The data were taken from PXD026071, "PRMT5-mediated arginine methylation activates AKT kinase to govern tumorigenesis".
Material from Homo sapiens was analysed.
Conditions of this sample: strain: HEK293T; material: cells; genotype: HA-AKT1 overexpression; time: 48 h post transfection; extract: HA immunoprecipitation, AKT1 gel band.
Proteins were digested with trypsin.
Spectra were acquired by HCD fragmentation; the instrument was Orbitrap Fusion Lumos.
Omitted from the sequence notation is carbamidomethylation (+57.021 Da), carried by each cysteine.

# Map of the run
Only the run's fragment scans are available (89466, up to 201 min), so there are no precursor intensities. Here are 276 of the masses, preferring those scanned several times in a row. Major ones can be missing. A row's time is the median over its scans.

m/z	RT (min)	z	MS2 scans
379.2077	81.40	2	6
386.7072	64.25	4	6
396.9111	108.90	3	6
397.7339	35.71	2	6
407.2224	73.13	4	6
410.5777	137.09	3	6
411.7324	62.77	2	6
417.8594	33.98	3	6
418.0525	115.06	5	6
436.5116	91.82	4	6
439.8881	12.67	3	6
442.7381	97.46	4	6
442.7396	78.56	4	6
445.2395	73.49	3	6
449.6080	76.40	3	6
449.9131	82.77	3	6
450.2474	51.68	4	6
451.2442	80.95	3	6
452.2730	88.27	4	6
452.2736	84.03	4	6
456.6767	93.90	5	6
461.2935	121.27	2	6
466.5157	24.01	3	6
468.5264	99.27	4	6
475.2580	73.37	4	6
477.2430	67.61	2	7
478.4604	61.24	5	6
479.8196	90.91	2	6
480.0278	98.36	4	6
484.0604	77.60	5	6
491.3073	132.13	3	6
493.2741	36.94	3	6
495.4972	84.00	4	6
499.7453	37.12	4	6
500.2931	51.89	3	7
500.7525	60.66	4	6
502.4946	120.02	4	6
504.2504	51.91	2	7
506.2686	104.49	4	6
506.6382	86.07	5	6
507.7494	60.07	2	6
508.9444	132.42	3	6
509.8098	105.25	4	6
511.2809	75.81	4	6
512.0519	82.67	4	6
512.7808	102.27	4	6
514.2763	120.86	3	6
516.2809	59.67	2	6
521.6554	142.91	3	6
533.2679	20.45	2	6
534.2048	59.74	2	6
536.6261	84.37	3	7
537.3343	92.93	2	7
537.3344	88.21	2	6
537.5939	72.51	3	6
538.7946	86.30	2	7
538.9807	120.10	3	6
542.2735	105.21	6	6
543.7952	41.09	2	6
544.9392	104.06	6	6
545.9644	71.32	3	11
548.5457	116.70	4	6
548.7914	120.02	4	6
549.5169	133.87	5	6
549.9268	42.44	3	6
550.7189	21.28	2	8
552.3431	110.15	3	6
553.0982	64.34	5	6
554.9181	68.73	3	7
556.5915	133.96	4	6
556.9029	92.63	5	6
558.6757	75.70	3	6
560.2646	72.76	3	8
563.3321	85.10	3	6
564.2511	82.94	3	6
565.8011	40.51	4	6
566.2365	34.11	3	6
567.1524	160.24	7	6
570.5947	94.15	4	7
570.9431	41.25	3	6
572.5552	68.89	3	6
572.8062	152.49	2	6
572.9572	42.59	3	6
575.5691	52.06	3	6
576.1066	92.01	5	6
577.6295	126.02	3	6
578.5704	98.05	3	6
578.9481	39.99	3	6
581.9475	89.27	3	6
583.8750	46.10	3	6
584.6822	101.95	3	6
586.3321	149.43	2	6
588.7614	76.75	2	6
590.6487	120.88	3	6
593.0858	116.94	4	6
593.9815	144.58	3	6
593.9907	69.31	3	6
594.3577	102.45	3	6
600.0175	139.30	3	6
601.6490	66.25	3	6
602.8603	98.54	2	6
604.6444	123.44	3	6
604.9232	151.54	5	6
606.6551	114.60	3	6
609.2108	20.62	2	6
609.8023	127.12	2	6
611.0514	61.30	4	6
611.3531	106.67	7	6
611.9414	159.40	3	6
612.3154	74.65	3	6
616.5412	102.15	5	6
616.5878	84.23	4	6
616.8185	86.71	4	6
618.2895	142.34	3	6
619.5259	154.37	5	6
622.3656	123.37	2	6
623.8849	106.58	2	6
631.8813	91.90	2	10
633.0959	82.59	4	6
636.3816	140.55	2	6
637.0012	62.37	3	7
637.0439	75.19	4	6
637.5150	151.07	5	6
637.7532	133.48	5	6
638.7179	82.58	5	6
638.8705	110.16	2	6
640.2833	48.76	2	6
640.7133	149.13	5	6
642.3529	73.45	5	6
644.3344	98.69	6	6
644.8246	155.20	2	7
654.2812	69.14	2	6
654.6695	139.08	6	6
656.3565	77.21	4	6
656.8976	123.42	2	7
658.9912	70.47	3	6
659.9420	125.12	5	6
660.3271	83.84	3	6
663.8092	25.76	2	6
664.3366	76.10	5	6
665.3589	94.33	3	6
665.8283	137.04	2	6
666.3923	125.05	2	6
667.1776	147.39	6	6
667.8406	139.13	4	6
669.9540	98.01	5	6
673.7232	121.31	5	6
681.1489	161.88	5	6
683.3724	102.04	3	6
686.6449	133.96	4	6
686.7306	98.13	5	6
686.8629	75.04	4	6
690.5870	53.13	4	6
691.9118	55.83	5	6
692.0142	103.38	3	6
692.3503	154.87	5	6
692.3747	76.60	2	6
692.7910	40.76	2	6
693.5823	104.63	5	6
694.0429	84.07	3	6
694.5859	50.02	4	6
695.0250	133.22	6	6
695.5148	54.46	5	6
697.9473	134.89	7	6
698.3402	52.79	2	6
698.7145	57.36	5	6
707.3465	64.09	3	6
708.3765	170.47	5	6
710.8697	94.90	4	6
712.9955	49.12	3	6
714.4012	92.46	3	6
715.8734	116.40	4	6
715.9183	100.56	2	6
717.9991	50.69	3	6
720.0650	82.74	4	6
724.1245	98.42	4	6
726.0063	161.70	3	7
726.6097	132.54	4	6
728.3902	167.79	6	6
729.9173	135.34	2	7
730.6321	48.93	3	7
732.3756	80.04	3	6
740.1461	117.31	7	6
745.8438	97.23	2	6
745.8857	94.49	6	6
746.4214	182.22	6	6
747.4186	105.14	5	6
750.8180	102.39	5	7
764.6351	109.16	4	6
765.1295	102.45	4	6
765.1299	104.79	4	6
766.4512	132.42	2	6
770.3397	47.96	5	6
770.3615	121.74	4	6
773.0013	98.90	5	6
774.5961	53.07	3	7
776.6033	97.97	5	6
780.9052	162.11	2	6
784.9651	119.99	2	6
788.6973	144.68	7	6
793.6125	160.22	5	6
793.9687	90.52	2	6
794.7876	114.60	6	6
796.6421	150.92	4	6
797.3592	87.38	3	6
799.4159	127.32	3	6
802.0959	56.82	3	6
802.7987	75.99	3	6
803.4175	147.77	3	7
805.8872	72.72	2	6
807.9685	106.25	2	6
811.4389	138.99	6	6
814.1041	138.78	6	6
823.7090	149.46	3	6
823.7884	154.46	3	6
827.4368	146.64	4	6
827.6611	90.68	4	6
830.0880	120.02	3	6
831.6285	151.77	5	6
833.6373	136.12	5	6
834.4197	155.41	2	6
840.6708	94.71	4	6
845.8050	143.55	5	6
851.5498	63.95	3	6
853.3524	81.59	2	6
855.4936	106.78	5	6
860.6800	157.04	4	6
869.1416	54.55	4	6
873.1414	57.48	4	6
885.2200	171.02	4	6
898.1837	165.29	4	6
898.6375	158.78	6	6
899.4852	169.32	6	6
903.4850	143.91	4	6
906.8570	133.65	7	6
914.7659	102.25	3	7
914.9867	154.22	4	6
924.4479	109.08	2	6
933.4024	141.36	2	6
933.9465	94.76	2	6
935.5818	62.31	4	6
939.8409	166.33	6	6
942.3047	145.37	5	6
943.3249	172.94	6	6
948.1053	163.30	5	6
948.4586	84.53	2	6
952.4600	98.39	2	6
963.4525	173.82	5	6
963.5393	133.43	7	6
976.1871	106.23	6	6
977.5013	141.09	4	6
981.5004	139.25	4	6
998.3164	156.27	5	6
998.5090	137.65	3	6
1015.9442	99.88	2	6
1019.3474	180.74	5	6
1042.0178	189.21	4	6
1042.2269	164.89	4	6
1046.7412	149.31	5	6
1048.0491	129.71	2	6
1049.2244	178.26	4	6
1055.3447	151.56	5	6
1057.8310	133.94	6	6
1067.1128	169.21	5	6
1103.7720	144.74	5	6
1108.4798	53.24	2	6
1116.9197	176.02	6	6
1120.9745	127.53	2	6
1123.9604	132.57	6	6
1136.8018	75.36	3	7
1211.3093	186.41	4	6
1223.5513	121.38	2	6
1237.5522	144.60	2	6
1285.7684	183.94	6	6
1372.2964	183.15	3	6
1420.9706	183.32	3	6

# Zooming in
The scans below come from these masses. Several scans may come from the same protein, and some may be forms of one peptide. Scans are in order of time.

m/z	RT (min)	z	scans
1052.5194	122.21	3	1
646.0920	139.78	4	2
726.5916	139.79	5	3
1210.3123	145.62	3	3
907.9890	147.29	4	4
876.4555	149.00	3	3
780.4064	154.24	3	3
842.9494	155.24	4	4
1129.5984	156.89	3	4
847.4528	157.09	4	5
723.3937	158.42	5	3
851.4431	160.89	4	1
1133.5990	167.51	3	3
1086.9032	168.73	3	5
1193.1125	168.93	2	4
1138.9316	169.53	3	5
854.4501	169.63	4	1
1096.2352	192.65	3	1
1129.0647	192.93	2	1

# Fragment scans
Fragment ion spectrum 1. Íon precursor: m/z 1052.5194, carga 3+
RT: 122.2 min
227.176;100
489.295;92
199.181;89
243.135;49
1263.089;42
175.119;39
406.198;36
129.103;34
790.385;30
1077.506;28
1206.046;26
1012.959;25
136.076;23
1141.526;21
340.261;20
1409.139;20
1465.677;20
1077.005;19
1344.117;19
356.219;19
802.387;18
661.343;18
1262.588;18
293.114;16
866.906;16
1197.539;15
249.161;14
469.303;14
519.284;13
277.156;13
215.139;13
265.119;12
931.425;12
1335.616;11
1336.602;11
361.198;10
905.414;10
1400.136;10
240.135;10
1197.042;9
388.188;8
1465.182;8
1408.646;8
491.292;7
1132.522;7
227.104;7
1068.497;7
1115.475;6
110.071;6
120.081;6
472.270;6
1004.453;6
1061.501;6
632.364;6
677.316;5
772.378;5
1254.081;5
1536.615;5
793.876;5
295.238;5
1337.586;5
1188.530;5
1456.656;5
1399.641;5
Peaks accounted for: 227.176: b2, 489.295: y3, 199.181: a2, 243.135: int. LE, 1263.089: y19++ 13C, 175.119: y1, 406.198: int. LEY, 790.385: y6, 1077.506: y16++ 13C, 1206.046: y18++, 1012.959: y15++, 136.076: imm(Y), 1141.526: y17++, 340.261: b3, 1409.139: y21++ 13C, 1465.677: y22++ 13C, 1077.005: y16++, 1344.117: y20++, 356.219: int. LLE, 802.387: y12++, 661.343: y5, 1262.588: y19++, 293.114: int. EY, 866.906: y13++, 1197.539: y18-NH3++, 249.161: int. YL-CO, 469.303: b4, 519.284: int. LLEY, 277.156: int. YL, 215.139: int. LE-CO, 265.119: int. EY-CO, 931.425: y14++, 1335.616: y10-H2O, 1336.602: y10-NH3, 361.198: y2, 905.414: y7, 1400.136: y21-NH3++, 1197.042: y18-H2O++, 388.188: int. LEY-H2O, 1465.182: y22++, 1408.646: y21++, 1132.522: y17-H2O++, 1068.497: y16-NH3++, 110.071: imm(H), 472.270: y3-NH3, 1004.453: y15-NH3++, 1061.501: y8, 632.364: b5, 677.316: y10++, 772.378: y6-H2O, 1254.081: y19-NH3++, 793.876: y12-NH3++, 1456.656: y22-NH3++, 1399.641: y21-H2O++
Interpretation: LLLEYLEEKYEEHLYERDEGDKWR - high

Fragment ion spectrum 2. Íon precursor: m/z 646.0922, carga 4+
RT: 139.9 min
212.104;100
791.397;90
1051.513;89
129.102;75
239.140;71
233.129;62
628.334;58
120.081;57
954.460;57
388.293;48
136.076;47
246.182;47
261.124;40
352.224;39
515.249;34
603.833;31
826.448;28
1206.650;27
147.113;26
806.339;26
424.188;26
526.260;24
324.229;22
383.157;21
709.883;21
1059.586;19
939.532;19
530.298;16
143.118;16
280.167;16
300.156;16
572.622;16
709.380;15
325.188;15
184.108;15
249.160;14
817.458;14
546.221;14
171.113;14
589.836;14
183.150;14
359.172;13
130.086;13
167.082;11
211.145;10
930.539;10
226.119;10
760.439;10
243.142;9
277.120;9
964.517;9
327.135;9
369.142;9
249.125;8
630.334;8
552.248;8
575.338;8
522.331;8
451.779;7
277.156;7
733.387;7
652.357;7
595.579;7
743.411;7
Peaks accounted for: 212.104: int. PN, 791.397: y7, 1051.513: y9, 129.102: y1-H2O, 233.129: int. PY-CO, 628.334: y6, 120.081: imm(F), 954.460: y8, 136.076: imm(Y), 246.182: y2, 261.124: int. PY, 515.249: y5, 603.833: b10++, 1206.650: b10, 147.113: y1, 424.188: int. PYY, 526.260: y9++, 383.157: int. IDGD[-18.0106], 709.883: b12++ 13C, 1059.586: b9, 530.298: b9++, 143.118: int. LG-CO, 300.156: int. ELG, 709.380: b12++, 325.188: y3-H2O, 184.108: int. PN-CO, 249.160: int. YI-CO, 817.458: b7, 171.113: int. LG, 183.150: int. LP-CO, 359.172: int. FPN, 130.086: y1-NH3, 211.145: int. LP, 930.539: b8, 226.119: b2-NH3, 760.439: b6, 243.142: b2, 277.120: int. FE, 327.135: int. YY, 369.142: int. DGD[-18.0106]V, 249.125: y5-H2O++, 630.334: b5-NH3, 277.156: int. YI, 652.357: b11++, 743.411: b6-NH3
Interpretation: NKKFELGLEFPNLPYYIDGD[-18.0106]VK - low; NKKFELGLEFPNLPYYID[-18.0106]GDVK - low
The site of the modification is ambiguous.

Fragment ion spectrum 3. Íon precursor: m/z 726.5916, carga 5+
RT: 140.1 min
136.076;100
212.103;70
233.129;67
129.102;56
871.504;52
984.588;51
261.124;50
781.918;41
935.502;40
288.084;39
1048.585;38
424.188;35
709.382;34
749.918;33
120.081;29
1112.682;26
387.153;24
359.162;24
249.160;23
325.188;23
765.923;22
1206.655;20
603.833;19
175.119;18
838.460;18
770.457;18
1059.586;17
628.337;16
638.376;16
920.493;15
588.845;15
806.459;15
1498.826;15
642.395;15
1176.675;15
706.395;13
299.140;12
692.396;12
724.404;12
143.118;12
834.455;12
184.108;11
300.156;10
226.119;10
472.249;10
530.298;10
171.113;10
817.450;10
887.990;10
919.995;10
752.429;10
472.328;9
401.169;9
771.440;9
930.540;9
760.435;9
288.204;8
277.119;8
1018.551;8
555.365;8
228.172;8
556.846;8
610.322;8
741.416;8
Peaks accounted for: 136.076: imm(Y), 871.504: y8-CH4SO, 984.588: y9-CH4SO, 781.918: y14++, 935.502: y8, 288.084: int. DGD, 1048.585: y9, 424.188: int. PYY, 709.382: b12++, 749.918: y14-CH4SO++, 120.081: imm(F), 1112.682: y10-CH4SO, 387.153: int. DGDV, 325.188: int. PNL, 765.923: b13++, 1206.655: b10, 603.833: b10++, 175.119: y1, 838.460: y15++, 770.457: y7-CH4SO, 1059.586: b9, 638.376: y11++, 920.493: y16++ 13C, 588.845: y10++, 806.459: y15-CH4SO++, 1498.826: y14-CH4SO, 642.395: y6-CH4SO, 1176.675: y10, 706.395: y6, 724.404: y13++, 834.455: y7, 300.156: int. ELG, 226.119: b2-NH3, 530.298: b9++, 887.990: y16-CH4SO++, 919.995: y16++, 472.328: y4, 401.169: int. IDGD, 930.540: b8, 760.435: b6, 288.204: y2, 555.365: y5-CH4SO, 556.846: y10-CH4SO++
Interpretation: NKKFELGLEFPNLPYYIDGDVKLTQSM[+15.9949]AIIR - high

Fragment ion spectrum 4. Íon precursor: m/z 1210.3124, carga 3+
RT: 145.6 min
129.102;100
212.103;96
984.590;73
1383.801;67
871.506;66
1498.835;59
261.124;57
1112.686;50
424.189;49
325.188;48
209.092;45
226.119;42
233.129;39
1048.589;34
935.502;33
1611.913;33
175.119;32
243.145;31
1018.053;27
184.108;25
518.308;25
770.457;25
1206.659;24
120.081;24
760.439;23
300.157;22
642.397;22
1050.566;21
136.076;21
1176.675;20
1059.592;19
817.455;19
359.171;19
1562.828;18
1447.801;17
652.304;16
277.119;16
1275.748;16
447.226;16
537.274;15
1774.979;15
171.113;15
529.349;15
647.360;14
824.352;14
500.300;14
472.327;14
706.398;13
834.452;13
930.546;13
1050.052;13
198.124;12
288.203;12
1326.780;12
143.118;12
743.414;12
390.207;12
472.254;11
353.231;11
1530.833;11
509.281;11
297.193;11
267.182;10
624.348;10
Same neutral mass as scan 3, in a different charge state, but 6 min later. The peaks in common include scan 3's y1, y2, y4, y6, y7, y8, y9 and y10.
Peaks accounted for: 984.590: y9-CH4SO, 1383.801: y13-CH4SO, 871.506: y8-CH4SO, 1498.835: y14-CH4SO, 1112.686: y10-CH4SO, 424.189: int. PYY, 325.188: int. PNL, 226.119: b2-NH3, 1048.589: y9, 935.502: y8, 1611.913: y15-CH4SO, 175.119: y1, 243.145: b2, 1018.053: y18-CH4SO++, 518.308: b4, 770.457: y7-CH4SO, 1206.659: b10, 120.081: imm(F), 760.439: b6, 300.157: int. ELG, 642.397: y6-CH4SO, 136.076: imm(Y), 1176.675: y10, 1059.592: b9, 817.455: b7, 359.171: int. FPN, 1562.828: y14, 1447.801: y13, 652.304: int. PYYID, 1275.748: y11, 447.226: int. FELG, 537.274: int. LPYY, 1774.979: y16-CH4SO, 647.360: b5, 500.300: b4-H2O, 472.327: y4, 706.398: y6, 834.452: y7, 930.546: b8, 1050.052: y18++, 288.203: y2, 1326.780: y12-CH4SO, 743.414: b6-NH3, 390.207: int. FEL, 353.231: b3-H2O, 1530.833: b13
Interpretation: NKKFELGLEFPNLPYYIDGDVKLTQSM[+15.9949]AIIR - high

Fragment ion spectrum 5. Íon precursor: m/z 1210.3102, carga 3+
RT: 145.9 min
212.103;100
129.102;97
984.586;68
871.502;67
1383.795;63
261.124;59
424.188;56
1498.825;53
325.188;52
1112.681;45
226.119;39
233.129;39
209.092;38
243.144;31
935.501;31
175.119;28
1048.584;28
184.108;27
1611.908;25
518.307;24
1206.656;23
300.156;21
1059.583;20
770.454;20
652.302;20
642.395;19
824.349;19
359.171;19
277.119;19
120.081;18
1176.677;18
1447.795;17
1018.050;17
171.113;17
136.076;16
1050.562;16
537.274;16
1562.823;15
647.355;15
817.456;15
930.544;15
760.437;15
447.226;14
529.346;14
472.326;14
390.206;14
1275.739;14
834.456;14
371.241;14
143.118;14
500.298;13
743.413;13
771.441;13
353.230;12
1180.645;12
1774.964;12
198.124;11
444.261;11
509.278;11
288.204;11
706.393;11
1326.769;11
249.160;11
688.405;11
The same precursor as scan 4 and at about the same time. Recurring here: scan 4's y6, y7, y8, y9, y10, y11, y13 and y14.
Peaks accounted for: 984.586: y9-CH4SO, 871.502: y8-CH4SO, 1383.795: y13-CH4SO, 424.188: int. PYY, 1498.825: y14-CH4SO, 325.188: int. PNL, 1112.681: y10-CH4SO, 226.119: b2-NH3, 243.144: b2, 935.501: y8, 175.119: y1, 1048.584: y9, 1611.908: y15-CH4SO, 518.307: b4, 1206.656: b10, 300.156: int. ELG, 1059.583: b9, 770.454: y7-CH4SO, 652.302: int. PYYID, 642.395: y6-CH4SO, 359.171: int. FPN, 120.081: imm(F), 1176.677: y10, 1447.795: y13, 136.076: imm(Y), 537.274: int. LPYY, 1562.823: y14, 647.355: b5, 817.456: b7, 930.544: b8, 760.437: b6, 447.226: int. FELG, 472.326: y4, 390.206: int. FEL, 1275.739: y11, 834.456: y7, 371.241: b3, 500.298: b4-H2O, 743.413: b6-NH3, 353.230: b3-H2O, 1774.964: y16-CH4SO, 288.204: y2, 706.393: y6, 1326.769: y12-CH4SO
Interpretation: NKKFELGLEFPNLPYYIDGDVKLTQSM[+15.9949]AIIR - high

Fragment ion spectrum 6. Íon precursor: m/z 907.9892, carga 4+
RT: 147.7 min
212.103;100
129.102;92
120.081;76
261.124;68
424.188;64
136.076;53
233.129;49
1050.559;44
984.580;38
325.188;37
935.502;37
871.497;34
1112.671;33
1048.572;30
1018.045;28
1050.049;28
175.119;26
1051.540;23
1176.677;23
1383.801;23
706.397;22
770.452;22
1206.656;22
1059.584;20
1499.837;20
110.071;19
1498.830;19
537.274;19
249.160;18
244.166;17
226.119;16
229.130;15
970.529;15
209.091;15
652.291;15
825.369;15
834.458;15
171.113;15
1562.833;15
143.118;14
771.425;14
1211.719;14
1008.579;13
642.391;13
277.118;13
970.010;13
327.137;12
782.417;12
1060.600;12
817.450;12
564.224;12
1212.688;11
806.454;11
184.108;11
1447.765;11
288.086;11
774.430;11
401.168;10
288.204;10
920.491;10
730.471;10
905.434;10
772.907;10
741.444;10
Same neutral mass as scan 3, in a different charge state, but 8 min later. Recurring here: that scan's b10, y1, y2, y6, y7, y8, y9 and y10.
Peaks accounted for: 120.081: imm(F), 424.188: int. PYY, 136.076: imm(Y), 1050.559: y18++ 13C, 325.188: int. PNL, 935.502: y8, 871.497: y8-CH4SO, 1048.572: y9, 1018.045: y18-CH4SO++, 1050.049: y18++, 175.119: y1, 1176.677: y10, 1383.801: y13-CH4SO, 706.397: y6, 770.452: y7-CH4SO, 1206.656: b10, 1059.584: b9, 1499.837: y14-CH4SO 13C, 1498.830: y14-CH4SO, 537.274: int. LPYY, 226.119: b2-NH3, 834.458: y7, 1562.833: y14, 642.391: y6-CH4SO, 817.450: b7, 288.086: int. DGD, 401.168: int. IDGD, 288.204: y2, 772.907: y14-H2O++
Interpretation: NKKFELGLEFPNLPYYIDGDVKLTQSM[+15.9949]AIIR - fairly high

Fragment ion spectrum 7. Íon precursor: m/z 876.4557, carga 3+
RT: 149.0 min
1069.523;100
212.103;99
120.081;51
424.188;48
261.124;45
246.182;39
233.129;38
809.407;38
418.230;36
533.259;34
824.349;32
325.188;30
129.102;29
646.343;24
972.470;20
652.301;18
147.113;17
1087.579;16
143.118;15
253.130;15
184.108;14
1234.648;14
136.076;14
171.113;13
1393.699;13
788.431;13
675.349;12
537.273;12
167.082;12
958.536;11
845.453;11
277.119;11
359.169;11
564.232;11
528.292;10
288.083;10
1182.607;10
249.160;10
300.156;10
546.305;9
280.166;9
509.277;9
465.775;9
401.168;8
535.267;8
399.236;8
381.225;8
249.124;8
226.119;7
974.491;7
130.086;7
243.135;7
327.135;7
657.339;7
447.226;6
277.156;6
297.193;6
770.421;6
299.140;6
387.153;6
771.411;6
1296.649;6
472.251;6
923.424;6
Peaks accounted for: 1069.523: y9, 212.103: int. PN, 120.081: imm(F), 424.188: int. PYY, 261.124: int. PY, 246.182: y2, 233.129: int. PY-CO, 809.407: y7, 418.230: y4, 533.259: y5, 325.188: int. PNL, 129.102: y1-H2O, 646.343: y6, 972.470: y8, 652.301: int. PYYID, 147.113: y1, 1087.579: b9, 143.118: int. LG-CO, 184.108: int. PN-CO, 1234.648: b10, 136.076: imm(Y), 171.113: int. LG, 1393.699: y12, 788.431: b6, 675.349: b5, 537.273: int. LPYY, 958.536: b8, 845.453: b7, 277.119: int. FE, 359.169: int. FPN, 528.292: b4-H2O, 288.083: int. DGD, 1182.607: y10, 249.160: int. YI-CO, 300.156: int. ELG, 546.305: b4, 401.168: int. IDGD, 535.267: y9++, 399.236: b3, 381.225: b3-H2O, 249.124: int. FE-CO, 226.119: b2-NH3, 130.086: y1-NH3, 243.135: int. EL, 327.135: int. YY, 657.339: b5-H2O, 447.226: int. FELG, 277.156: int. YI, 770.421: b6-H2O, 299.140: int. YY-CO, 387.153: int. DGDV, 771.411: b6-NH3, 1296.649: y11
Interpretation: NKK[+27.9949]FELGLEFPNLPYYIDGDVK - medium; NK[+27.9949]KFELGLEFPNLPYYIDGDVK - very low; [+27.9949]-NKKFELGLEFPNLPYYIDGDVK - very low
The site of the modification is ambiguous.

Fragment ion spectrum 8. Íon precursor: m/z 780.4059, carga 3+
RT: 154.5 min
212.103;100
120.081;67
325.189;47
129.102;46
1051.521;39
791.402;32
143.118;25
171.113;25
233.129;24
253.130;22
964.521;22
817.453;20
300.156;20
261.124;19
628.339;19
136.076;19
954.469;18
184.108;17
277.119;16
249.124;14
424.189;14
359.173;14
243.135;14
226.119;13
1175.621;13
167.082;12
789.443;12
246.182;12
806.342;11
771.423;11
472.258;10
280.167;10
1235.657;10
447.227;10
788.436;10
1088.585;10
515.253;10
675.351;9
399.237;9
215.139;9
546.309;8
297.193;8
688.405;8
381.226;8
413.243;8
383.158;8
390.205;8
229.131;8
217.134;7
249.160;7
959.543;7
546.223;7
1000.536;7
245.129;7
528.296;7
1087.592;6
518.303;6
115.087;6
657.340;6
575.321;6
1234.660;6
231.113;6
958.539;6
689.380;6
Peaks accounted for: 120.081: imm(F), 325.189: y3-H2O, 129.102: y1-H2O, 1051.521: y9, 791.402: y7, 964.521: b8, 817.453: b7, 300.156: int. ELG, 628.339: y6, 136.076: imm(Y), 954.469: y8, 249.124: y5-H2O++, 424.189: int. PYY, 359.173: int. FPN, 1175.621: b10, 246.182: y2, 472.258: int. FPNL, 447.227: int. FELG, 515.253: y5, 688.405: b6, 413.243: int. ELGL, 383.158: int. IDGD[-18.0106], 390.205: int. FEL, 518.303: b4, 575.321: b5
Interpretation: KFELGLEFPNLPYYIDGD[-18.0106]VK - low; KFELGLEFPNLPYYID[-18.0106]GDVK - low
The site of the modification is ambiguous.

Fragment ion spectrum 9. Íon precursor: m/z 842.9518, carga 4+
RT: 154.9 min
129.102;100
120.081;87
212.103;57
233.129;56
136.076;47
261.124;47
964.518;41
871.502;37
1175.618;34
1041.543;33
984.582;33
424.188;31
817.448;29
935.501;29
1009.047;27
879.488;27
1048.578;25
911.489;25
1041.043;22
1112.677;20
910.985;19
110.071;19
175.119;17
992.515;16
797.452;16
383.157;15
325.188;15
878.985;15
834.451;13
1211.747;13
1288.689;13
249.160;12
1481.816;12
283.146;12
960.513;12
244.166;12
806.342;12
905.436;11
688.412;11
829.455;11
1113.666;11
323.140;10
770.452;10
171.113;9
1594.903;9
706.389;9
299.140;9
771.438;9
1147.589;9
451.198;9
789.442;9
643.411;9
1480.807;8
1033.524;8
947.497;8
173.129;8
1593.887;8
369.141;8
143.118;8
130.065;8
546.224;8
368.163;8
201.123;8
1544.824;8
Peaks accounted for: 120.081: imm(F), 136.076: imm(Y), 964.518: b8, 871.502: y8-CH4SO, 1175.618: b10, 1041.543: y18++ 13C, 984.582: y9-CH4SO, 424.188: int. PYY, 817.448: b7, 935.501: y8, 1009.047: y18-CH4SO++, 879.488: y16-CH4SO++ 13C, 1048.578: y9, 911.489: y16++ 13C, 1041.043: y18++, 1112.677: y10-CH4SO, 910.985: y16++, 175.119: y1, 992.515: y17++, 797.452: y15-CH4SO++, 383.157: int. IDGD[-18.0106], 325.188: int. PNL, 878.985: y16-CH4SO++, 834.451: y7, 1211.747: y11-CH4SO, 1288.689: b11, 1481.816: y14-CH4SO 13C, 960.513: y17-CH4SO++, 688.412: b6, 829.455: y15++, 770.452: y7-CH4SO, 706.389: y6, 1480.807: y14-CH4SO, 947.497: b8-NH3, 369.141: int. DGD[-18.0106]V, 1544.824: y14
Interpretation: KFELGLEFPNLPYYIDGD[-18.0106]VKLTQSM[+15.9949]AIIR - low; KFELGLEFPNLPYYID[-18.0106]GDVKLTQSM[+15.9949]AIIR - low
The site of the modification is ambiguous.

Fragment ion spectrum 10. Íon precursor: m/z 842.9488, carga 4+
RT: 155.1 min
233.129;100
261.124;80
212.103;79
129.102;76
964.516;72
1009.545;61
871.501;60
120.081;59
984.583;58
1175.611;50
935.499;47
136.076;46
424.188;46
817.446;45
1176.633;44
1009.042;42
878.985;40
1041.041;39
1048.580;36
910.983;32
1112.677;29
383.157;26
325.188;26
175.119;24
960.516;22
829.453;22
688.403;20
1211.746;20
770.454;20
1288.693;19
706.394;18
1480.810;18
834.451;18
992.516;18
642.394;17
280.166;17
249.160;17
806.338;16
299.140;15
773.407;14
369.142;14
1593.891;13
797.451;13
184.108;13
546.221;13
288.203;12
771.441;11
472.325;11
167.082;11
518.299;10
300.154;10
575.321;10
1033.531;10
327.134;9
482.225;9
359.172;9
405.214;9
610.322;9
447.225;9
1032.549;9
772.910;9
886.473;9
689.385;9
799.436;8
Peaks accounted for: 964.516: b8, 1009.545: y18-CH4SO++ 13C, 871.501: y8-CH4SO, 120.081: imm(F), 984.583: y9-CH4SO, 1175.611: b10, 935.499: y8, 136.076: imm(Y), 424.188: int. PYY, 817.446: b7, 1009.042: y18-CH4SO++, 878.985: y16-CH4SO++, 1041.041: y18++, 1048.580: y9, 910.983: y16++, 1112.677: y10-CH4SO, 383.157: int. ID[-18.0106]GD, 325.188: int. PNL, 175.119: y1, 960.516: y17-CH4SO++, 829.453: y15++, 688.403: b6, 1211.746: y11-CH4SO, 770.454: y7-CH4SO, 1288.693: b11, 706.394: y6, 1480.810: y14-CH4SO, 834.451: y7, 992.516: y17++, 642.394: y6-CH4SO, 773.407: y14++ 13C, 369.142: int. D[-18.0106]GDV, 1593.891: y15-CH4SO, 797.451: y15-CH4SO++, 288.203: y2, 472.325: y4, 518.299: b4, 300.154: int. ELG, 575.321: b5, 359.172: int. FPN, 405.214: b3, 447.225: int. FELG, 772.910: y14++, 799.436: b7-H2O
Interpretation: KFELGLEFPNLPYYID[-18.0106]GDVKLTQSM[+15.9949]AIIR - low; KFELGLEFPNLPYYIDGD[-18.0106]VKLTQSM[+15.9949]AIIR - low
The site of the modification is ambiguous.

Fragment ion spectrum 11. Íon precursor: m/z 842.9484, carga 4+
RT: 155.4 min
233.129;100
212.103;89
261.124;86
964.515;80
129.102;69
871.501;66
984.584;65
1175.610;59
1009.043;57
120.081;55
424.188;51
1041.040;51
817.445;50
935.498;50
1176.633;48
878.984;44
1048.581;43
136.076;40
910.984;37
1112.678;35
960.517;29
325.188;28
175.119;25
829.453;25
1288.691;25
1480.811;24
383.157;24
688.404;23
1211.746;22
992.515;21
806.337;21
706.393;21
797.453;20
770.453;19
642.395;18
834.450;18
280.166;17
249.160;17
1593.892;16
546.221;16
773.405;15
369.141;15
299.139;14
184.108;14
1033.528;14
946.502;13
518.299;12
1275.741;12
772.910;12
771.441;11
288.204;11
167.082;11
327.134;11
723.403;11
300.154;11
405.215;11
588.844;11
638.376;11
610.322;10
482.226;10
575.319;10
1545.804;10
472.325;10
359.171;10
Peaks accounted for: 964.515: b8, 871.501: y8-CH4SO, 984.584: y9-CH4SO, 1175.610: b10, 1009.043: y18-CH4SO++, 120.081: imm(F), 424.188: int. PYY, 1041.040: y18++, 817.445: b7, 935.498: y8, 878.984: y16-CH4SO++, 1048.581: y9, 136.076: imm(Y), 910.984: y16++, 1112.678: y10-CH4SO, 960.517: y17-CH4SO++, 325.188: int. PNL, 175.119: y1, 829.453: y15++, 1288.691: b11, 1480.811: y14-CH4SO, 383.157: int. ID[-18.0106]GD, 688.404: b6, 1211.746: y11-CH4SO, 992.515: y17++, 706.393: y6, 797.453: y15-CH4SO++, 770.453: y7-CH4SO, 642.395: y6-CH4SO, 834.450: y7, 1593.892: y15-CH4SO, 369.141: int. D[-18.0106]GDV, 946.502: b8-H2O, 518.299: b4, 1275.741: y11, 772.910: y14++, 288.204: y2, 300.154: int. ELG, 405.215: b3, 588.844: y10++, 638.376: y11++, 575.319: b5, 472.325: y4, 359.171: int. FPN
Interpretation: KFELGLEFPNLPYYID[-18.0106]GDVKLTQSM[+15.9949]AIIR - low; KFELGLEFPNLPYYIDGD[-18.0106]VKLTQSM[+15.9949]AIIR - low
The site of the modification is ambiguous.

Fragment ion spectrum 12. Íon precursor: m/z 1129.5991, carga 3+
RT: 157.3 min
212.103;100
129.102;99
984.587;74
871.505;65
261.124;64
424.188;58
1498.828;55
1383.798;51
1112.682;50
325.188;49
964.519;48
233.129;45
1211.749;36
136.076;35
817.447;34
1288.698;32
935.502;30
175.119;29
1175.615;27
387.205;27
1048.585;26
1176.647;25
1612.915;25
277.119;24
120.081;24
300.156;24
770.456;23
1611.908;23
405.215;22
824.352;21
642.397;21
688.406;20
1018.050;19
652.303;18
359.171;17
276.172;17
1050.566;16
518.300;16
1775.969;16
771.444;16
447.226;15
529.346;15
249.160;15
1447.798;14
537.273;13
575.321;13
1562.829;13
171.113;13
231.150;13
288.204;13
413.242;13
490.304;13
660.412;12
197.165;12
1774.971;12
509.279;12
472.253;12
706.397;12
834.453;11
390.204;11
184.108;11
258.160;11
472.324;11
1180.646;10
Against scan 5, the neutral mass is about 242.13 Da lighter. Recurring here: scan 5's y2, y4, y6, y7, y8, y9, y13 and y14. Shifted by that mass: that scan's b4 to 276.172 (b2 here), b5 to 405.215 (b3 here), b6 to 518.300 (b4 here), b7 to 575.321 (b5 here), b8 to 688.406 (b6 here).
Peaks accounted for: 984.587: y9-CH4SO, 871.505: y8-CH4SO, 424.188: int. PYY, 1498.828: y14-CH4SO, 1383.798: y13-CH4SO, 1112.682: y10-CH4SO, 325.188: int. PNL, 964.519: b8, 1211.749: y11-CH4SO, 136.076: imm(Y), 817.447: b7, 1288.698: b11, 935.502: y8, 175.119: y1, 1175.615: b10, 387.205: b3-H2O, 1048.585: y9, 1612.915: y15-CH4SO 13C, 120.081: imm(F), 300.156: int. ELG, 770.456: y7-CH4SO, 1611.908: y15-CH4SO, 405.215: b3, 642.397: y6-CH4SO, 688.406: b6, 652.303: int. PYYID, 359.171: int. FPN, 276.172: b2, 518.300: b4, 1775.969: y16-CH4SO 13C, 447.226: int. FELG, 1447.798: y13, 537.273: int. LPYY, 575.321: b5, 1562.829: y14, 288.204: y2, 413.242: int. ELGL, 490.304: a4, 660.412: a6, 1774.971: y16-CH4SO, 706.397: y6, 834.453: y7, 390.204: int. FEL, 258.160: b2-H2O, 472.324: y4
Interpretation: KFELGLEFPNLPYYIDGDVKLTQSM[+15.9949]AIIR - high

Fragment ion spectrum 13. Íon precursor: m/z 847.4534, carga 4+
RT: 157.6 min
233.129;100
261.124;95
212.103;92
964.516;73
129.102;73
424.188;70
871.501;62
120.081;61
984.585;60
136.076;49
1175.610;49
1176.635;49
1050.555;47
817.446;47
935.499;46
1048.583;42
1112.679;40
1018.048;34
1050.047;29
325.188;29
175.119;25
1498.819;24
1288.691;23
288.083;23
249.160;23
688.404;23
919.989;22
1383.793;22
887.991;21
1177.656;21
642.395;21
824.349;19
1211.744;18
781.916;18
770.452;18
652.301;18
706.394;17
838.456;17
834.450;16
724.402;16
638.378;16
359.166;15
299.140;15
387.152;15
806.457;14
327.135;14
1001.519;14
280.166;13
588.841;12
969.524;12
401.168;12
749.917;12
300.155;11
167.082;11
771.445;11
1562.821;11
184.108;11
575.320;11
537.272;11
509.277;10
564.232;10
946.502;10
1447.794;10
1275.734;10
Same neutral mass as scan 12, at another charge and at about the same time. The peaks in common include that scan's b11, y1, y6, y7, y8, y9, y13 and y14.
Peaks accounted for: 964.516: b8, 424.188: int. PYY, 871.501: y8-CH4SO, 120.081: imm(F), 984.585: y9-CH4SO, 136.076: imm(Y), 1175.610: b10, 1050.555: y18++ 13C, 817.446: b7, 935.499: y8, 1048.583: y9, 1112.679: y10-CH4SO, 1018.048: y18-CH4SO++, 1050.047: y18++, 325.188: int. PNL, 175.119: y1, 1498.819: y14-CH4SO, 1288.691: b11, 288.083: int. DGD, 688.404: b6, 919.989: y16++, 1383.793: y13-CH4SO, 887.991: y16-CH4SO++, 642.395: y6-CH4SO, 1211.744: y11-CH4SO, 781.916: y14++, 770.452: y7-CH4SO, 652.301: int. PYYID, 706.394: y6, 838.456: y15++, 834.450: y7, 724.402: y13++, 638.378: y11++, 387.152: int. DGDV, 806.457: y15-CH4SO++, 1001.519: y17++, 588.841: y10++, 969.524: y17-CH4SO++, 401.168: int. IDGD, 749.917: y14-CH4SO++, 300.155: int. ELG, 1562.821: y14, 575.320: b5, 537.272: int. LPYY, 946.502: b8-H2O, 1447.794: y13
Interpretation: KFELGLEFPNLPYYIDGDVKLTQSM[+15.9949]AIIR - high

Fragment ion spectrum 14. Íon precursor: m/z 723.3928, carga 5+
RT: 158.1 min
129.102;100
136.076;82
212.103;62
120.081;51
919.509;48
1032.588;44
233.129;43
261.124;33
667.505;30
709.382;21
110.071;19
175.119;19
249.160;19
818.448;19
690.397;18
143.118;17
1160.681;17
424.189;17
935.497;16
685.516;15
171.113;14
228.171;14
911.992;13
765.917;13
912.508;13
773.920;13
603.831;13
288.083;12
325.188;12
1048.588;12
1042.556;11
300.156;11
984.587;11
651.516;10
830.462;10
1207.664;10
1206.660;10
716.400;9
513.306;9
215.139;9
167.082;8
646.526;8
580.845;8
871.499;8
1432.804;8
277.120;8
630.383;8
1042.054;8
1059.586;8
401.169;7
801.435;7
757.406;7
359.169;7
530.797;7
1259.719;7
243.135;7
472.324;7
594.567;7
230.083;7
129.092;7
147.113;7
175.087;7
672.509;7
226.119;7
Relative to scan 5, the neutral mass is about 15.98 Da lighter. Recurring here: scan 5's b9, b10, y1 and y4. Shifted by that mass: that scan's y6 to 690.397, y8 to 919.509, y9 to 1032.588, y10 to 1160.681.
Peaks accounted for: 136.076: imm(Y), 212.103: int. PN, 120.081: imm(F), 919.509: y8, 1032.588: y9, 233.129: int. PY-CO, 261.124: int. PY, 709.382: b12++, 175.119: y1, 818.448: y7, 690.397: y6, 143.118: int. LG-CO, 1160.681: y10, 424.189: int. PYY, 171.113: int. LG, 228.171: int. VK, 911.992: y16++, 765.917: b13++, 773.920: y14++, 603.831: b10++, 288.083: int. DGD, 325.188: int. PNL, 1042.556: b9-NH3, 300.156: int. ELG, 830.462: y15++, 1207.664: b10 13C, 1206.660: b10, 716.400: y13++, 215.139: int. LT, 580.845: y10++, 277.120: int. FE, 630.383: y11++, 1042.054: y18++, 1059.586: b9, 401.169: int. IDGD, 801.435: y7-NH3, 757.406: b13-NH3++, 359.169: int. FPN, 243.135: int. EL, 472.324: y4, 226.119: b2-NH3
Interpretation: NKKFELGLEFPNLPYYIDGDVKLTQSMAIIR - high

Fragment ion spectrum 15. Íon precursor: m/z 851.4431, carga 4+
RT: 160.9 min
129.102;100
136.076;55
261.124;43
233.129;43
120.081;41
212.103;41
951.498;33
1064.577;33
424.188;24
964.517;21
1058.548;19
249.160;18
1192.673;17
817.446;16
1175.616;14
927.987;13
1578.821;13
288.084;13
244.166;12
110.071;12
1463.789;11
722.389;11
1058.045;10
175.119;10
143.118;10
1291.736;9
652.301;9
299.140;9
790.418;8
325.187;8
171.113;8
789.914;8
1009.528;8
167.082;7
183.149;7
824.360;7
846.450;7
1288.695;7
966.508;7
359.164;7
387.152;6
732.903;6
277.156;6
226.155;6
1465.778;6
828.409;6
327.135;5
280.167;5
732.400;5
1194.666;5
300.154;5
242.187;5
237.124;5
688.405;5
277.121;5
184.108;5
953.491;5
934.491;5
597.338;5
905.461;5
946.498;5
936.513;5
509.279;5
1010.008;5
Relative to scan 13, this peptide measures about 15.96 Da heavier. Recurring here: scan 13's b6, b7, b8, b10, b11 and y1. Shifted by that mass, divided by the ion's charge: that scan's y15++ to 846.450, y16++ to 927.987, y18++ to 1058.045.
Peaks accounted for: 136.076: imm(Y), 261.124: int. PY, 233.129: int. PY-CO, 120.081: imm(F), 212.103: int. PN, 951.498: y8, 1064.577: y9, 424.188: int. PYY, 964.517: b8, 1058.548: y18++ 13C, 249.160: int. YI-CO, 1192.673: y10, 817.446: b7, 1175.616: b10, 927.987: y16++, 1578.821: y14, 288.084: int. DGD, 1463.789: y13, 722.389: y6, 1058.045: y18++, 175.119: y1, 143.118: int. LG-CO, 1291.736: y11, 652.301: int. PYYID, 299.140: int. YY-CO, 790.418: y14++ 13C, 325.187: int. PNL, 171.113: int. LG, 789.914: y14++, 1009.528: y17++, 846.450: y15++, 1288.695: b11, 387.152: int. DGDV, 732.903: y13++ 13C, 277.156: int. YI, 327.135: int. YY, 732.400: y13++, 300.154: int. ELG, 242.187: int. KL, 688.405: b6, 277.121: int. FE, 184.108: int. PN-CO, 946.498: b8-H2O
Interpretation: KFELGLEFPNLPYYIDGDVKLTQSM[+31.9898]AIIR - fairly high

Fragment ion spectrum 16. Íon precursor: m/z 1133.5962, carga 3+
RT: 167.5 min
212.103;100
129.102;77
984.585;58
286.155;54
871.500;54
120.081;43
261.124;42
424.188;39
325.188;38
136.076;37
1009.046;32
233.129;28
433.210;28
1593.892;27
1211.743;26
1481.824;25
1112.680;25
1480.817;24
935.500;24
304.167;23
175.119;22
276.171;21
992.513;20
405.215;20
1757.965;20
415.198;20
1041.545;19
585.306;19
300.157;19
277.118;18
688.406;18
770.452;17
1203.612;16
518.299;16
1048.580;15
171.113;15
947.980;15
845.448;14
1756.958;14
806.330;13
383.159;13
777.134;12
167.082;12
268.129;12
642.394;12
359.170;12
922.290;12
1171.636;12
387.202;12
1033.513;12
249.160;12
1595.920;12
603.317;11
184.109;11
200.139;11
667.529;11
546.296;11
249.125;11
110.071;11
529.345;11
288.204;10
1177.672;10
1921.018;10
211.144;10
Peaks accounted for: 129.102: a1, 286.155: b2-H2O, 120.081: imm(F), 424.188: int. PYY, 325.188: int. PNL, 136.076: imm(Y), 433.210: b3, 304.167: b2, 175.119: y1, 276.171: a2, 992.513: b8, 405.215: a3, 415.198: b3-H2O, 585.306: b5-H2O, 300.157: int. ELG, 1203.612: b10, 518.299: a4, 845.448: b7, 603.317: b5, 546.296: b4, 288.204: y2
Interpretation: K[+27.9949]FELGLEFPNLPYYIDGDVKLTQSMAIIR - very low

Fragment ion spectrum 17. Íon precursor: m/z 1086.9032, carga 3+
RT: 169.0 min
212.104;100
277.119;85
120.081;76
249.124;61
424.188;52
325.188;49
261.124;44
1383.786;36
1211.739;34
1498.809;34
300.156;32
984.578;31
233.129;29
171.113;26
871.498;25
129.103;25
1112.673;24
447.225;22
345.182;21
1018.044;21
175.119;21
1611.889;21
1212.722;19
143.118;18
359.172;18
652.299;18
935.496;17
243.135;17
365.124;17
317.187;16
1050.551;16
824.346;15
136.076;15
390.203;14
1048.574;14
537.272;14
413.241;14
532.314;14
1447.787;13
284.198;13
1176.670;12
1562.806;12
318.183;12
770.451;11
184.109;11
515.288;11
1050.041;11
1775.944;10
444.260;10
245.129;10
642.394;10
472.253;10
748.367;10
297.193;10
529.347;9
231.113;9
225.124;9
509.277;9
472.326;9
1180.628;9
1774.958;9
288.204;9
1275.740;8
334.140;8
Compared with scan 12, this peptide measures about 128.09 Da lighter. Shared peaks include that scan's y1, y2, y4, y8, y9, y13 and y14. Shifted by that mass: that scan's b4 to 390.203 (b3 here), b5 to 447.225 (b4 here).
Peaks accounted for: 277.119: b2, 120.081: imm(F), 249.124: a2, 424.188: int. PYY, 325.188: int. PNL, 1383.786: y13-CH4SO, 1211.739: y11-CH4SO, 300.156: int. ELG, 984.578: y9-CH4SO, 871.498: y8-CH4SO, 1112.673: y10-CH4SO, 447.225: b4, 345.182: y6-NH3++, 1018.044: y18-CH4SO++, 175.119: y1, 359.172: int. FPN, 652.299: int. PYYID, 935.496: y8, 1050.551: y18++ 13C, 136.076: imm(Y), 390.203: b3, 1048.574: y9, 537.272: int. LPYY, 413.241: int. ELGL, 1447.787: y13, 284.198: int. LGL, 1176.670: y10, 1562.806: y14, 770.451: y7-CH4SO, 1050.041: y18++, 642.394: y6-CH4SO, 472.253: int. FPNL, 748.367: int. PNLPYY, 472.326: y4, 1774.958: y16-CH4SO, 288.204: y2, 1275.740: y11
Interpretation: FELGLEFPNLPYYIDGDVKLTQSM[+15.9949]AIIR - fairly high

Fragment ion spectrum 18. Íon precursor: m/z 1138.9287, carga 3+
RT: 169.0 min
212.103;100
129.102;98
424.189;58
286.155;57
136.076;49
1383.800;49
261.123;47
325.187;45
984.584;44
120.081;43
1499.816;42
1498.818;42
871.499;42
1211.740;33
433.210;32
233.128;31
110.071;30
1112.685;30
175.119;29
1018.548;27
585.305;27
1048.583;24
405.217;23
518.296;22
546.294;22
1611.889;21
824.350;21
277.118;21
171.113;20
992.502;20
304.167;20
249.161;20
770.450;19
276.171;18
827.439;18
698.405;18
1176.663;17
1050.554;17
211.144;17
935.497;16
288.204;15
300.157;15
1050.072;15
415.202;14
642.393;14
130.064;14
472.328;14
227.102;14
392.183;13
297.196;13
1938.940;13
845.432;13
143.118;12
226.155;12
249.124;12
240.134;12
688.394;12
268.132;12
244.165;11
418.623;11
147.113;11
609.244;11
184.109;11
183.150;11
Peaks accounted for: 129.102: a1, 424.189: int. PYY, 286.155: b2-H2O, 136.076: imm(Y), 1383.800: y13-CH4SO, 325.187: int. PNL, 984.584: y9-CH4SO, 120.081: imm(F), 1499.816: y14-CH4SO 13C, 1498.818: y14-CH4SO, 871.499: y8-CH4SO, 1211.740: y11-CH4SO, 433.210: b3, 1112.685: y10-CH4SO, 175.119: y1, 585.305: b5-H2O, 1048.583: y9, 405.217: a3, 518.296: a4, 546.294: b4, 992.502: b8, 304.167: b2, 770.450: y7-CH4SO, 276.171: a2, 827.439: b7-H2O, 1176.663: y10, 935.497: y8, 288.204: y2, 300.157: int. ELG, 415.202: b3-H2O, 642.393: y6-CH4SO, 472.328: y4, 392.183: int. YID, 845.432: b7, 688.394: y6-H2O
Interpretation: K[+27.9949]FELGLEFPNLPYYIDGDVKLTQSM[+15.9949]AIIR - very low

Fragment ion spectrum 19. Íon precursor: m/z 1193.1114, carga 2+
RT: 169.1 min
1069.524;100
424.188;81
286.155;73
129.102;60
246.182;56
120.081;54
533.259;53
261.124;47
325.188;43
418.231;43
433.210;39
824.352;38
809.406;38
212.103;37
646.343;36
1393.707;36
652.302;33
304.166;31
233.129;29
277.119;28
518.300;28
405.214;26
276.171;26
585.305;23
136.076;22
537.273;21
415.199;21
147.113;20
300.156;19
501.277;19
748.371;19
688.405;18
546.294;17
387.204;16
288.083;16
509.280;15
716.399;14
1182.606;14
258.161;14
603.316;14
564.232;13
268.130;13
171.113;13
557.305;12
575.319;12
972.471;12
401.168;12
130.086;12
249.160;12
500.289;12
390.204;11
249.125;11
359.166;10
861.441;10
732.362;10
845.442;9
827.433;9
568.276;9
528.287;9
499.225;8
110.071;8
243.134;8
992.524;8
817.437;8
Peaks accounted for: 1069.524: y9, 424.188: int. PYY, 286.155: b2-H2O, 129.102: a1, 246.182: y2, 120.081: imm(F), 533.259: y5, 261.124: int. PY, 325.188: int. PNL, 418.231: y4, 433.210: b3, 809.406: y7, 212.103: int. PN, 646.343: y6, 1393.707: y12, 652.302: int. PYYID, 304.166: b2, 233.129: int. PY-CO, 277.119: int. FE, 518.300: a4, 405.214: a3, 276.171: a2, 585.305: b5-H2O, 136.076: imm(Y), 537.273: int. LPYY, 415.199: b3-H2O, 147.113: y1, 300.156: int. ELG, 748.371: int. PNLPYY, 688.405: a6, 546.294: b4, 288.083: int. DGD, 716.399: b6, 1182.606: y10, 603.316: b5, 171.113: int. LG, 575.319: a5, 972.471: y8, 401.168: int. IDGD, 130.086: y1-NH3, 390.204: int. FEL, 249.125: int. FE-CO, 861.441: b14-H2O++, 845.442: b7, 827.433: b7-H2O, 528.287: b4-H2O, 243.134: int. EL
Interpretation: K[+27.9949]FELGLEFPNLPYYIDGDVK - medium

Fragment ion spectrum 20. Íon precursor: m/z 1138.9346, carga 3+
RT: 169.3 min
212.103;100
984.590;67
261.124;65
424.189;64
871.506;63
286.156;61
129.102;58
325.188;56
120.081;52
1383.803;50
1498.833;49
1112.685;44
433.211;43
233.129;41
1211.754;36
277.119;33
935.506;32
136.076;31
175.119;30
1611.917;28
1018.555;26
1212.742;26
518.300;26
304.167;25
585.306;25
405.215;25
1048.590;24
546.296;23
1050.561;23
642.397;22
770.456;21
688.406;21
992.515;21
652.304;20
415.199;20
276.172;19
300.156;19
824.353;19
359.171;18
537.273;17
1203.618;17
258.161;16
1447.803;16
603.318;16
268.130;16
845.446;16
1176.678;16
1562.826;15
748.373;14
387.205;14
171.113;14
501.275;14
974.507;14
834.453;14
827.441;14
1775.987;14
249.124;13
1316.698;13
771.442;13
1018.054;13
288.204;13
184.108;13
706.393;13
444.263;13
Peaks accounted for: 984.590: y9-CH4SO, 424.189: int. PYY, 871.506: y8-CH4SO, 286.156: b2-H2O, 129.102: a1, 325.188: int. PNL, 120.081: imm(F), 1383.803: y13-CH4SO, 1498.833: y14-CH4SO, 1112.685: y10-CH4SO, 433.211: b3, 1211.754: y11-CH4SO, 935.506: y8, 136.076: imm(Y), 175.119: y1, 1611.917: y15-CH4SO, 518.300: a4, 304.167: b2, 585.306: b5-H2O, 405.215: a3, 1048.590: y9, 546.296: b4, 642.397: y6-CH4SO, 770.456: y7-CH4SO, 992.515: b8, 652.304: int. PYYID, 415.199: b3-H2O, 276.172: a2, 300.156: int. ELG, 359.171: int. FPN, 537.273: int. LPYY, 1203.618: b10, 1447.803: y13, 603.318: b5, 845.446: b7, 1176.678: y10, 1562.826: y14, 748.373: int. PNLPYY, 974.507: b8-H2O, 834.453: y7, 827.441: b7-H2O, 1316.698: b11, 288.204: y2, 706.393: y6
Interpretation: [+27.9949]-KFELGLEFPNLPYYIDGDVKLTQSM[+15.9949]AIIR - low; K[+27.9949]FELGLEFPNLPYYIDGDVKLTQSM[+15.9949]AIIR - very low
The site of the modification is ambiguous.

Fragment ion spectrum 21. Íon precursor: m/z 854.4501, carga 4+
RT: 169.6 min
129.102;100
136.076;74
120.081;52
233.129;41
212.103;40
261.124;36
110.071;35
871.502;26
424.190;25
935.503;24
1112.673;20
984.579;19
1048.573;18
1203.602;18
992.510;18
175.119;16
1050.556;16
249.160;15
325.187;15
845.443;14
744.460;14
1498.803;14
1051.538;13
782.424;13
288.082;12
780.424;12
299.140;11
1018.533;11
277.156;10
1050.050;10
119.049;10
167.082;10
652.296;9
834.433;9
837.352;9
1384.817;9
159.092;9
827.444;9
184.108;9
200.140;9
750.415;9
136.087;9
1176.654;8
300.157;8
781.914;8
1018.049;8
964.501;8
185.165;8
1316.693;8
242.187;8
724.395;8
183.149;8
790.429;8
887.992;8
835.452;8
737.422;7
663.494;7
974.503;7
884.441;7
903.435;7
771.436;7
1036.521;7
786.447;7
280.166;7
Peaks accounted for: none
Interpretation: unassigned

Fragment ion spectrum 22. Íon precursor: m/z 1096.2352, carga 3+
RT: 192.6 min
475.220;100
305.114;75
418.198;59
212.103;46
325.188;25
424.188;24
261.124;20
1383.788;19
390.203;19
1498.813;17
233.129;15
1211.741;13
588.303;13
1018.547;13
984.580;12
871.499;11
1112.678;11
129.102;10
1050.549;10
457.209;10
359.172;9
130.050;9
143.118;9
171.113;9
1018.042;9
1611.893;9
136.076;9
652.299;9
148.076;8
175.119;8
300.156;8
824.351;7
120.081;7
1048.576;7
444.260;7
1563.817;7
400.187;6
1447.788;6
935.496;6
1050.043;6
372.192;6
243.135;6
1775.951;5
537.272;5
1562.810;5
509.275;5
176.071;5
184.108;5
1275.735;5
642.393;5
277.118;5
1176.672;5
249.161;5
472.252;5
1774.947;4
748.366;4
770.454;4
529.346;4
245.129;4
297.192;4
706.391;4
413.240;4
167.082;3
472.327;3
Relative to scan 17, this peptide measures about 28.00 Da heavier. The peaks in common include scan 17's y4, y8, y9, y10, y11, y13, y14 and y18++. Shifted by that mass: that scan's b2 to 305.114, b3 to 418.198, b4 to 475.220.
Peaks accounted for: 475.220: b4, 305.114: b2, 418.198: b3, 212.103: int. PN, 325.188: int. PNL, 424.188: int. PYY, 261.124: int. PY, 1383.788: y13-CH4SO, 390.203: a3, 1498.813: y14-CH4SO, 233.129: int. PY-CO, 1211.741: y11-CH4SO, 588.303: b5, 1018.547: y18-CH4SO++ 13C, 984.580: y9-CH4SO, 871.499: y8-CH4SO, 1112.678: y10-CH4SO, 1050.549: y18++ 13C, 457.209: b4-H2O, 359.172: int. FPN, 143.118: int. LG-CO, 171.113: int. LG, 1018.042: y18-CH4SO++, 136.076: imm(Y), 652.299: int. PYYID, 148.076: a1, 175.119: y1, 300.156: int. ELG, 120.081: imm(F), 1048.576: y9, 1563.817: y14 13C, 400.187: b3-H2O, 1447.788: y13, 935.496: y8, 1050.043: y18++, 243.135: int. EL, 537.272: int. LPYY, 1562.810: y14, 176.071: b1, 184.108: int. PN-CO, 1275.735: y11, 642.393: y6-CH4SO, 277.118: a2, 1176.672: y10, 472.252: int. FPNL, 748.366: int. PNLPYY, 770.454: y7-CH4SO, 245.129: int. FP, 706.391: y6, 413.240: int. ELGL, 472.327: y4
Interpretation: [+27.9949]-FELGLEFPNLPYYIDGDVKLTQSM[+15.9949]AIIR - fairly high

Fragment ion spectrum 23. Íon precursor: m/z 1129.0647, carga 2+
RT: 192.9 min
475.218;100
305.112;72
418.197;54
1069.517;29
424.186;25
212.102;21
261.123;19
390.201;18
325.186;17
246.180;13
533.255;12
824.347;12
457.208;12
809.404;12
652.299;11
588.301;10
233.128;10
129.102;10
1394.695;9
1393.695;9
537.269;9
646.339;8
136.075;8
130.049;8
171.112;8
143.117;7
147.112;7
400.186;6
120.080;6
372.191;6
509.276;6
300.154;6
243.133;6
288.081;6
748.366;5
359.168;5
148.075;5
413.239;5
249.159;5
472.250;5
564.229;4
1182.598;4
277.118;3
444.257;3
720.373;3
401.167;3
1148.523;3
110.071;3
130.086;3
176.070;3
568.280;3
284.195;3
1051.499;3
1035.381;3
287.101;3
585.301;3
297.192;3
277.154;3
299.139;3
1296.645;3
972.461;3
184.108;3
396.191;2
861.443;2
Relative to scan 22, the neutral mass is about 1029.57 Da lighter. The peaks in common include that scan's b1, b2, b3, b4 and b5.
Peaks accounted for: 475.218: b4, 305.112: b2, 418.197: b3, 1069.517: y9, 424.186: int. PYY, 212.102: int. PN, 261.123: int. PY, 390.201: a3, 325.186: int. PNL, 246.180: y2, 533.255: y5, 457.208: b4-H2O, 809.404: y7, 652.299: int. PYYID, 588.301: b5, 233.128: int. PY-CO, 129.102: y1-H2O, 1394.695: y12 13C, 1393.695: y12, 537.269: int. LPYY, 646.339: y6, 136.075: imm(Y), 171.112: int. LG, 143.117: int. LG-CO, 147.112: y1, 400.186: b3-H2O, 120.080: imm(F), 300.154: int. ELG, 243.133: int. EL, 288.081: int. DGD, 748.366: int. PNLPYY, 359.168: int. FPN, 148.075: a1, 413.239: int. ELGL, 249.159: int. YI-CO, 472.250: int. FPNL, 1182.598: y10, 277.118: a2, 401.167: int. IDGD, 130.086: y1-NH3, 176.070: b1, 284.195: int. LGL, 1051.499: y9-H2O, 287.101: b2-H2O, 585.301: int. PNLPY, 277.154: int. YI, 1296.645: y11, 972.461: y8, 184.108: int. PN-CO
Interpretation: [+27.9949]-FELGLEFPNLPYYIDGDVK - fairly high

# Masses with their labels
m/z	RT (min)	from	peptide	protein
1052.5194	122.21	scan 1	LLLEYLEEKYEEHLYERDEGDKWR	Glutathione S-transferase class-mu 26 kDa isozyme (P08515)
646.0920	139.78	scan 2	NKKFELGLEFPNLPYYIDGD[-18.0106]VK (site uncertain)	Glutathione S-transferase class-mu 26 kDa isozyme (P08515)
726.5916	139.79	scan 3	NKKFELGLEFPNLPYYIDGDVKLTQSM[+15.9949]AIIR	Glutathione S-transferase class-mu 26 kDa isozyme (P08515)
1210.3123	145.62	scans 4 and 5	NKKFELGLEFPNLPYYIDGDVKLTQSM[+15.9949]AIIR	Glutathione S-transferase class-mu 26 kDa isozyme (P08515)
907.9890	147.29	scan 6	NKKFELGLEFPNLPYYIDGDVKLTQSM[+15.9949]AIIR	Glutathione S-transferase class-mu 26 kDa isozyme (P08515)
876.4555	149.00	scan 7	NKK[+27.9949]FELGLEFPNLPYYIDGDVK (site uncertain)	Glutathione S-transferase class-mu 26 kDa isozyme (P08515)
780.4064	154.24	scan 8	KFELGLEFPNLPYYIDGD[-18.0106]VK (site uncertain)	Glutathione S-transferase class-mu 26 kDa isozyme (P08515)
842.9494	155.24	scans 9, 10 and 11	KFELGLEFPNLPYYID[-18.0106]GDVKLTQSM[+15.9949]AIIR (site uncertain)	Glutathione S-transferase class-mu 26 kDa isozyme (P08515)
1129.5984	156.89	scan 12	KFELGLEFPNLPYYIDGDVKLTQSM[+15.9949]AIIR	Glutathione S-transferase class-mu 26 kDa isozyme (P08515)
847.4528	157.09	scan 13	KFELGLEFPNLPYYIDGDVKLTQSM[+15.9949]AIIR	Glutathione S-transferase class-mu 26 kDa isozyme (P08515)
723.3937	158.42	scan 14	NKKFELGLEFPNLPYYIDGDVKLTQSMAIIR	Glutathione S-transferase class-mu 26 kDa isozyme (P08515)
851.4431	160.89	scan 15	KFELGLEFPNLPYYIDGDVKLTQSM[+31.9898]AIIR	Glutathione S-transferase class-mu 26 kDa isozyme (P08515)
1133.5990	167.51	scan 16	K[+27.9949]FELGLEFPNLPYYIDGDVKLTQSMAIIR (only a guess)	Glutathione S-transferase class-mu 26 kDa isozyme (P08515), if the peptide is right
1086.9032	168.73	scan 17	FELGLEFPNLPYYIDGDVKLTQSM[+15.9949]AIIR	Glutathione S-transferase class-mu 26 kDa isozyme (P08515)
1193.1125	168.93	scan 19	K[+27.9949]FELGLEFPNLPYYIDGDVK (uncertain)	Glutathione S-transferase class-mu 26 kDa isozyme (P08515), if the peptide is right
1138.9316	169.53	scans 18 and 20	[+27.9949]-KFELGLEFPNLPYYIDGDVKLTQSM[+15.9949]AIIR (only a guess)	Glutathione S-transferase class-mu 26 kDa isozyme (P08515), if the peptide is right
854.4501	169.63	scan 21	unlabelled	-
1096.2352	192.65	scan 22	[+27.9949]-FELGLEFPNLPYYIDGDVKLTQSM[+15.9949]AIIR	Glutathione S-transferase class-mu 26 kDa isozyme (P08515)
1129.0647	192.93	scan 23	[+27.9949]-FELGLEFPNLPYYIDGDVK	Glutathione S-transferase class-mu 26 kDa isozyme (P08515)

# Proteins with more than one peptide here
- Scans 1, 2, 3, 4, 5, 6, 7, 8, 9, 10, 11, 12, 13, 14, 15, 17, 22 and 23: 7 peptides of Glutathione S-transferase class-mu 26 kDa isozyme (P08515, Schistosoma japonicum). These scans cover residues 19-73 of its 218 residues. Scans 16, 18, 19 and 20 may belong here too.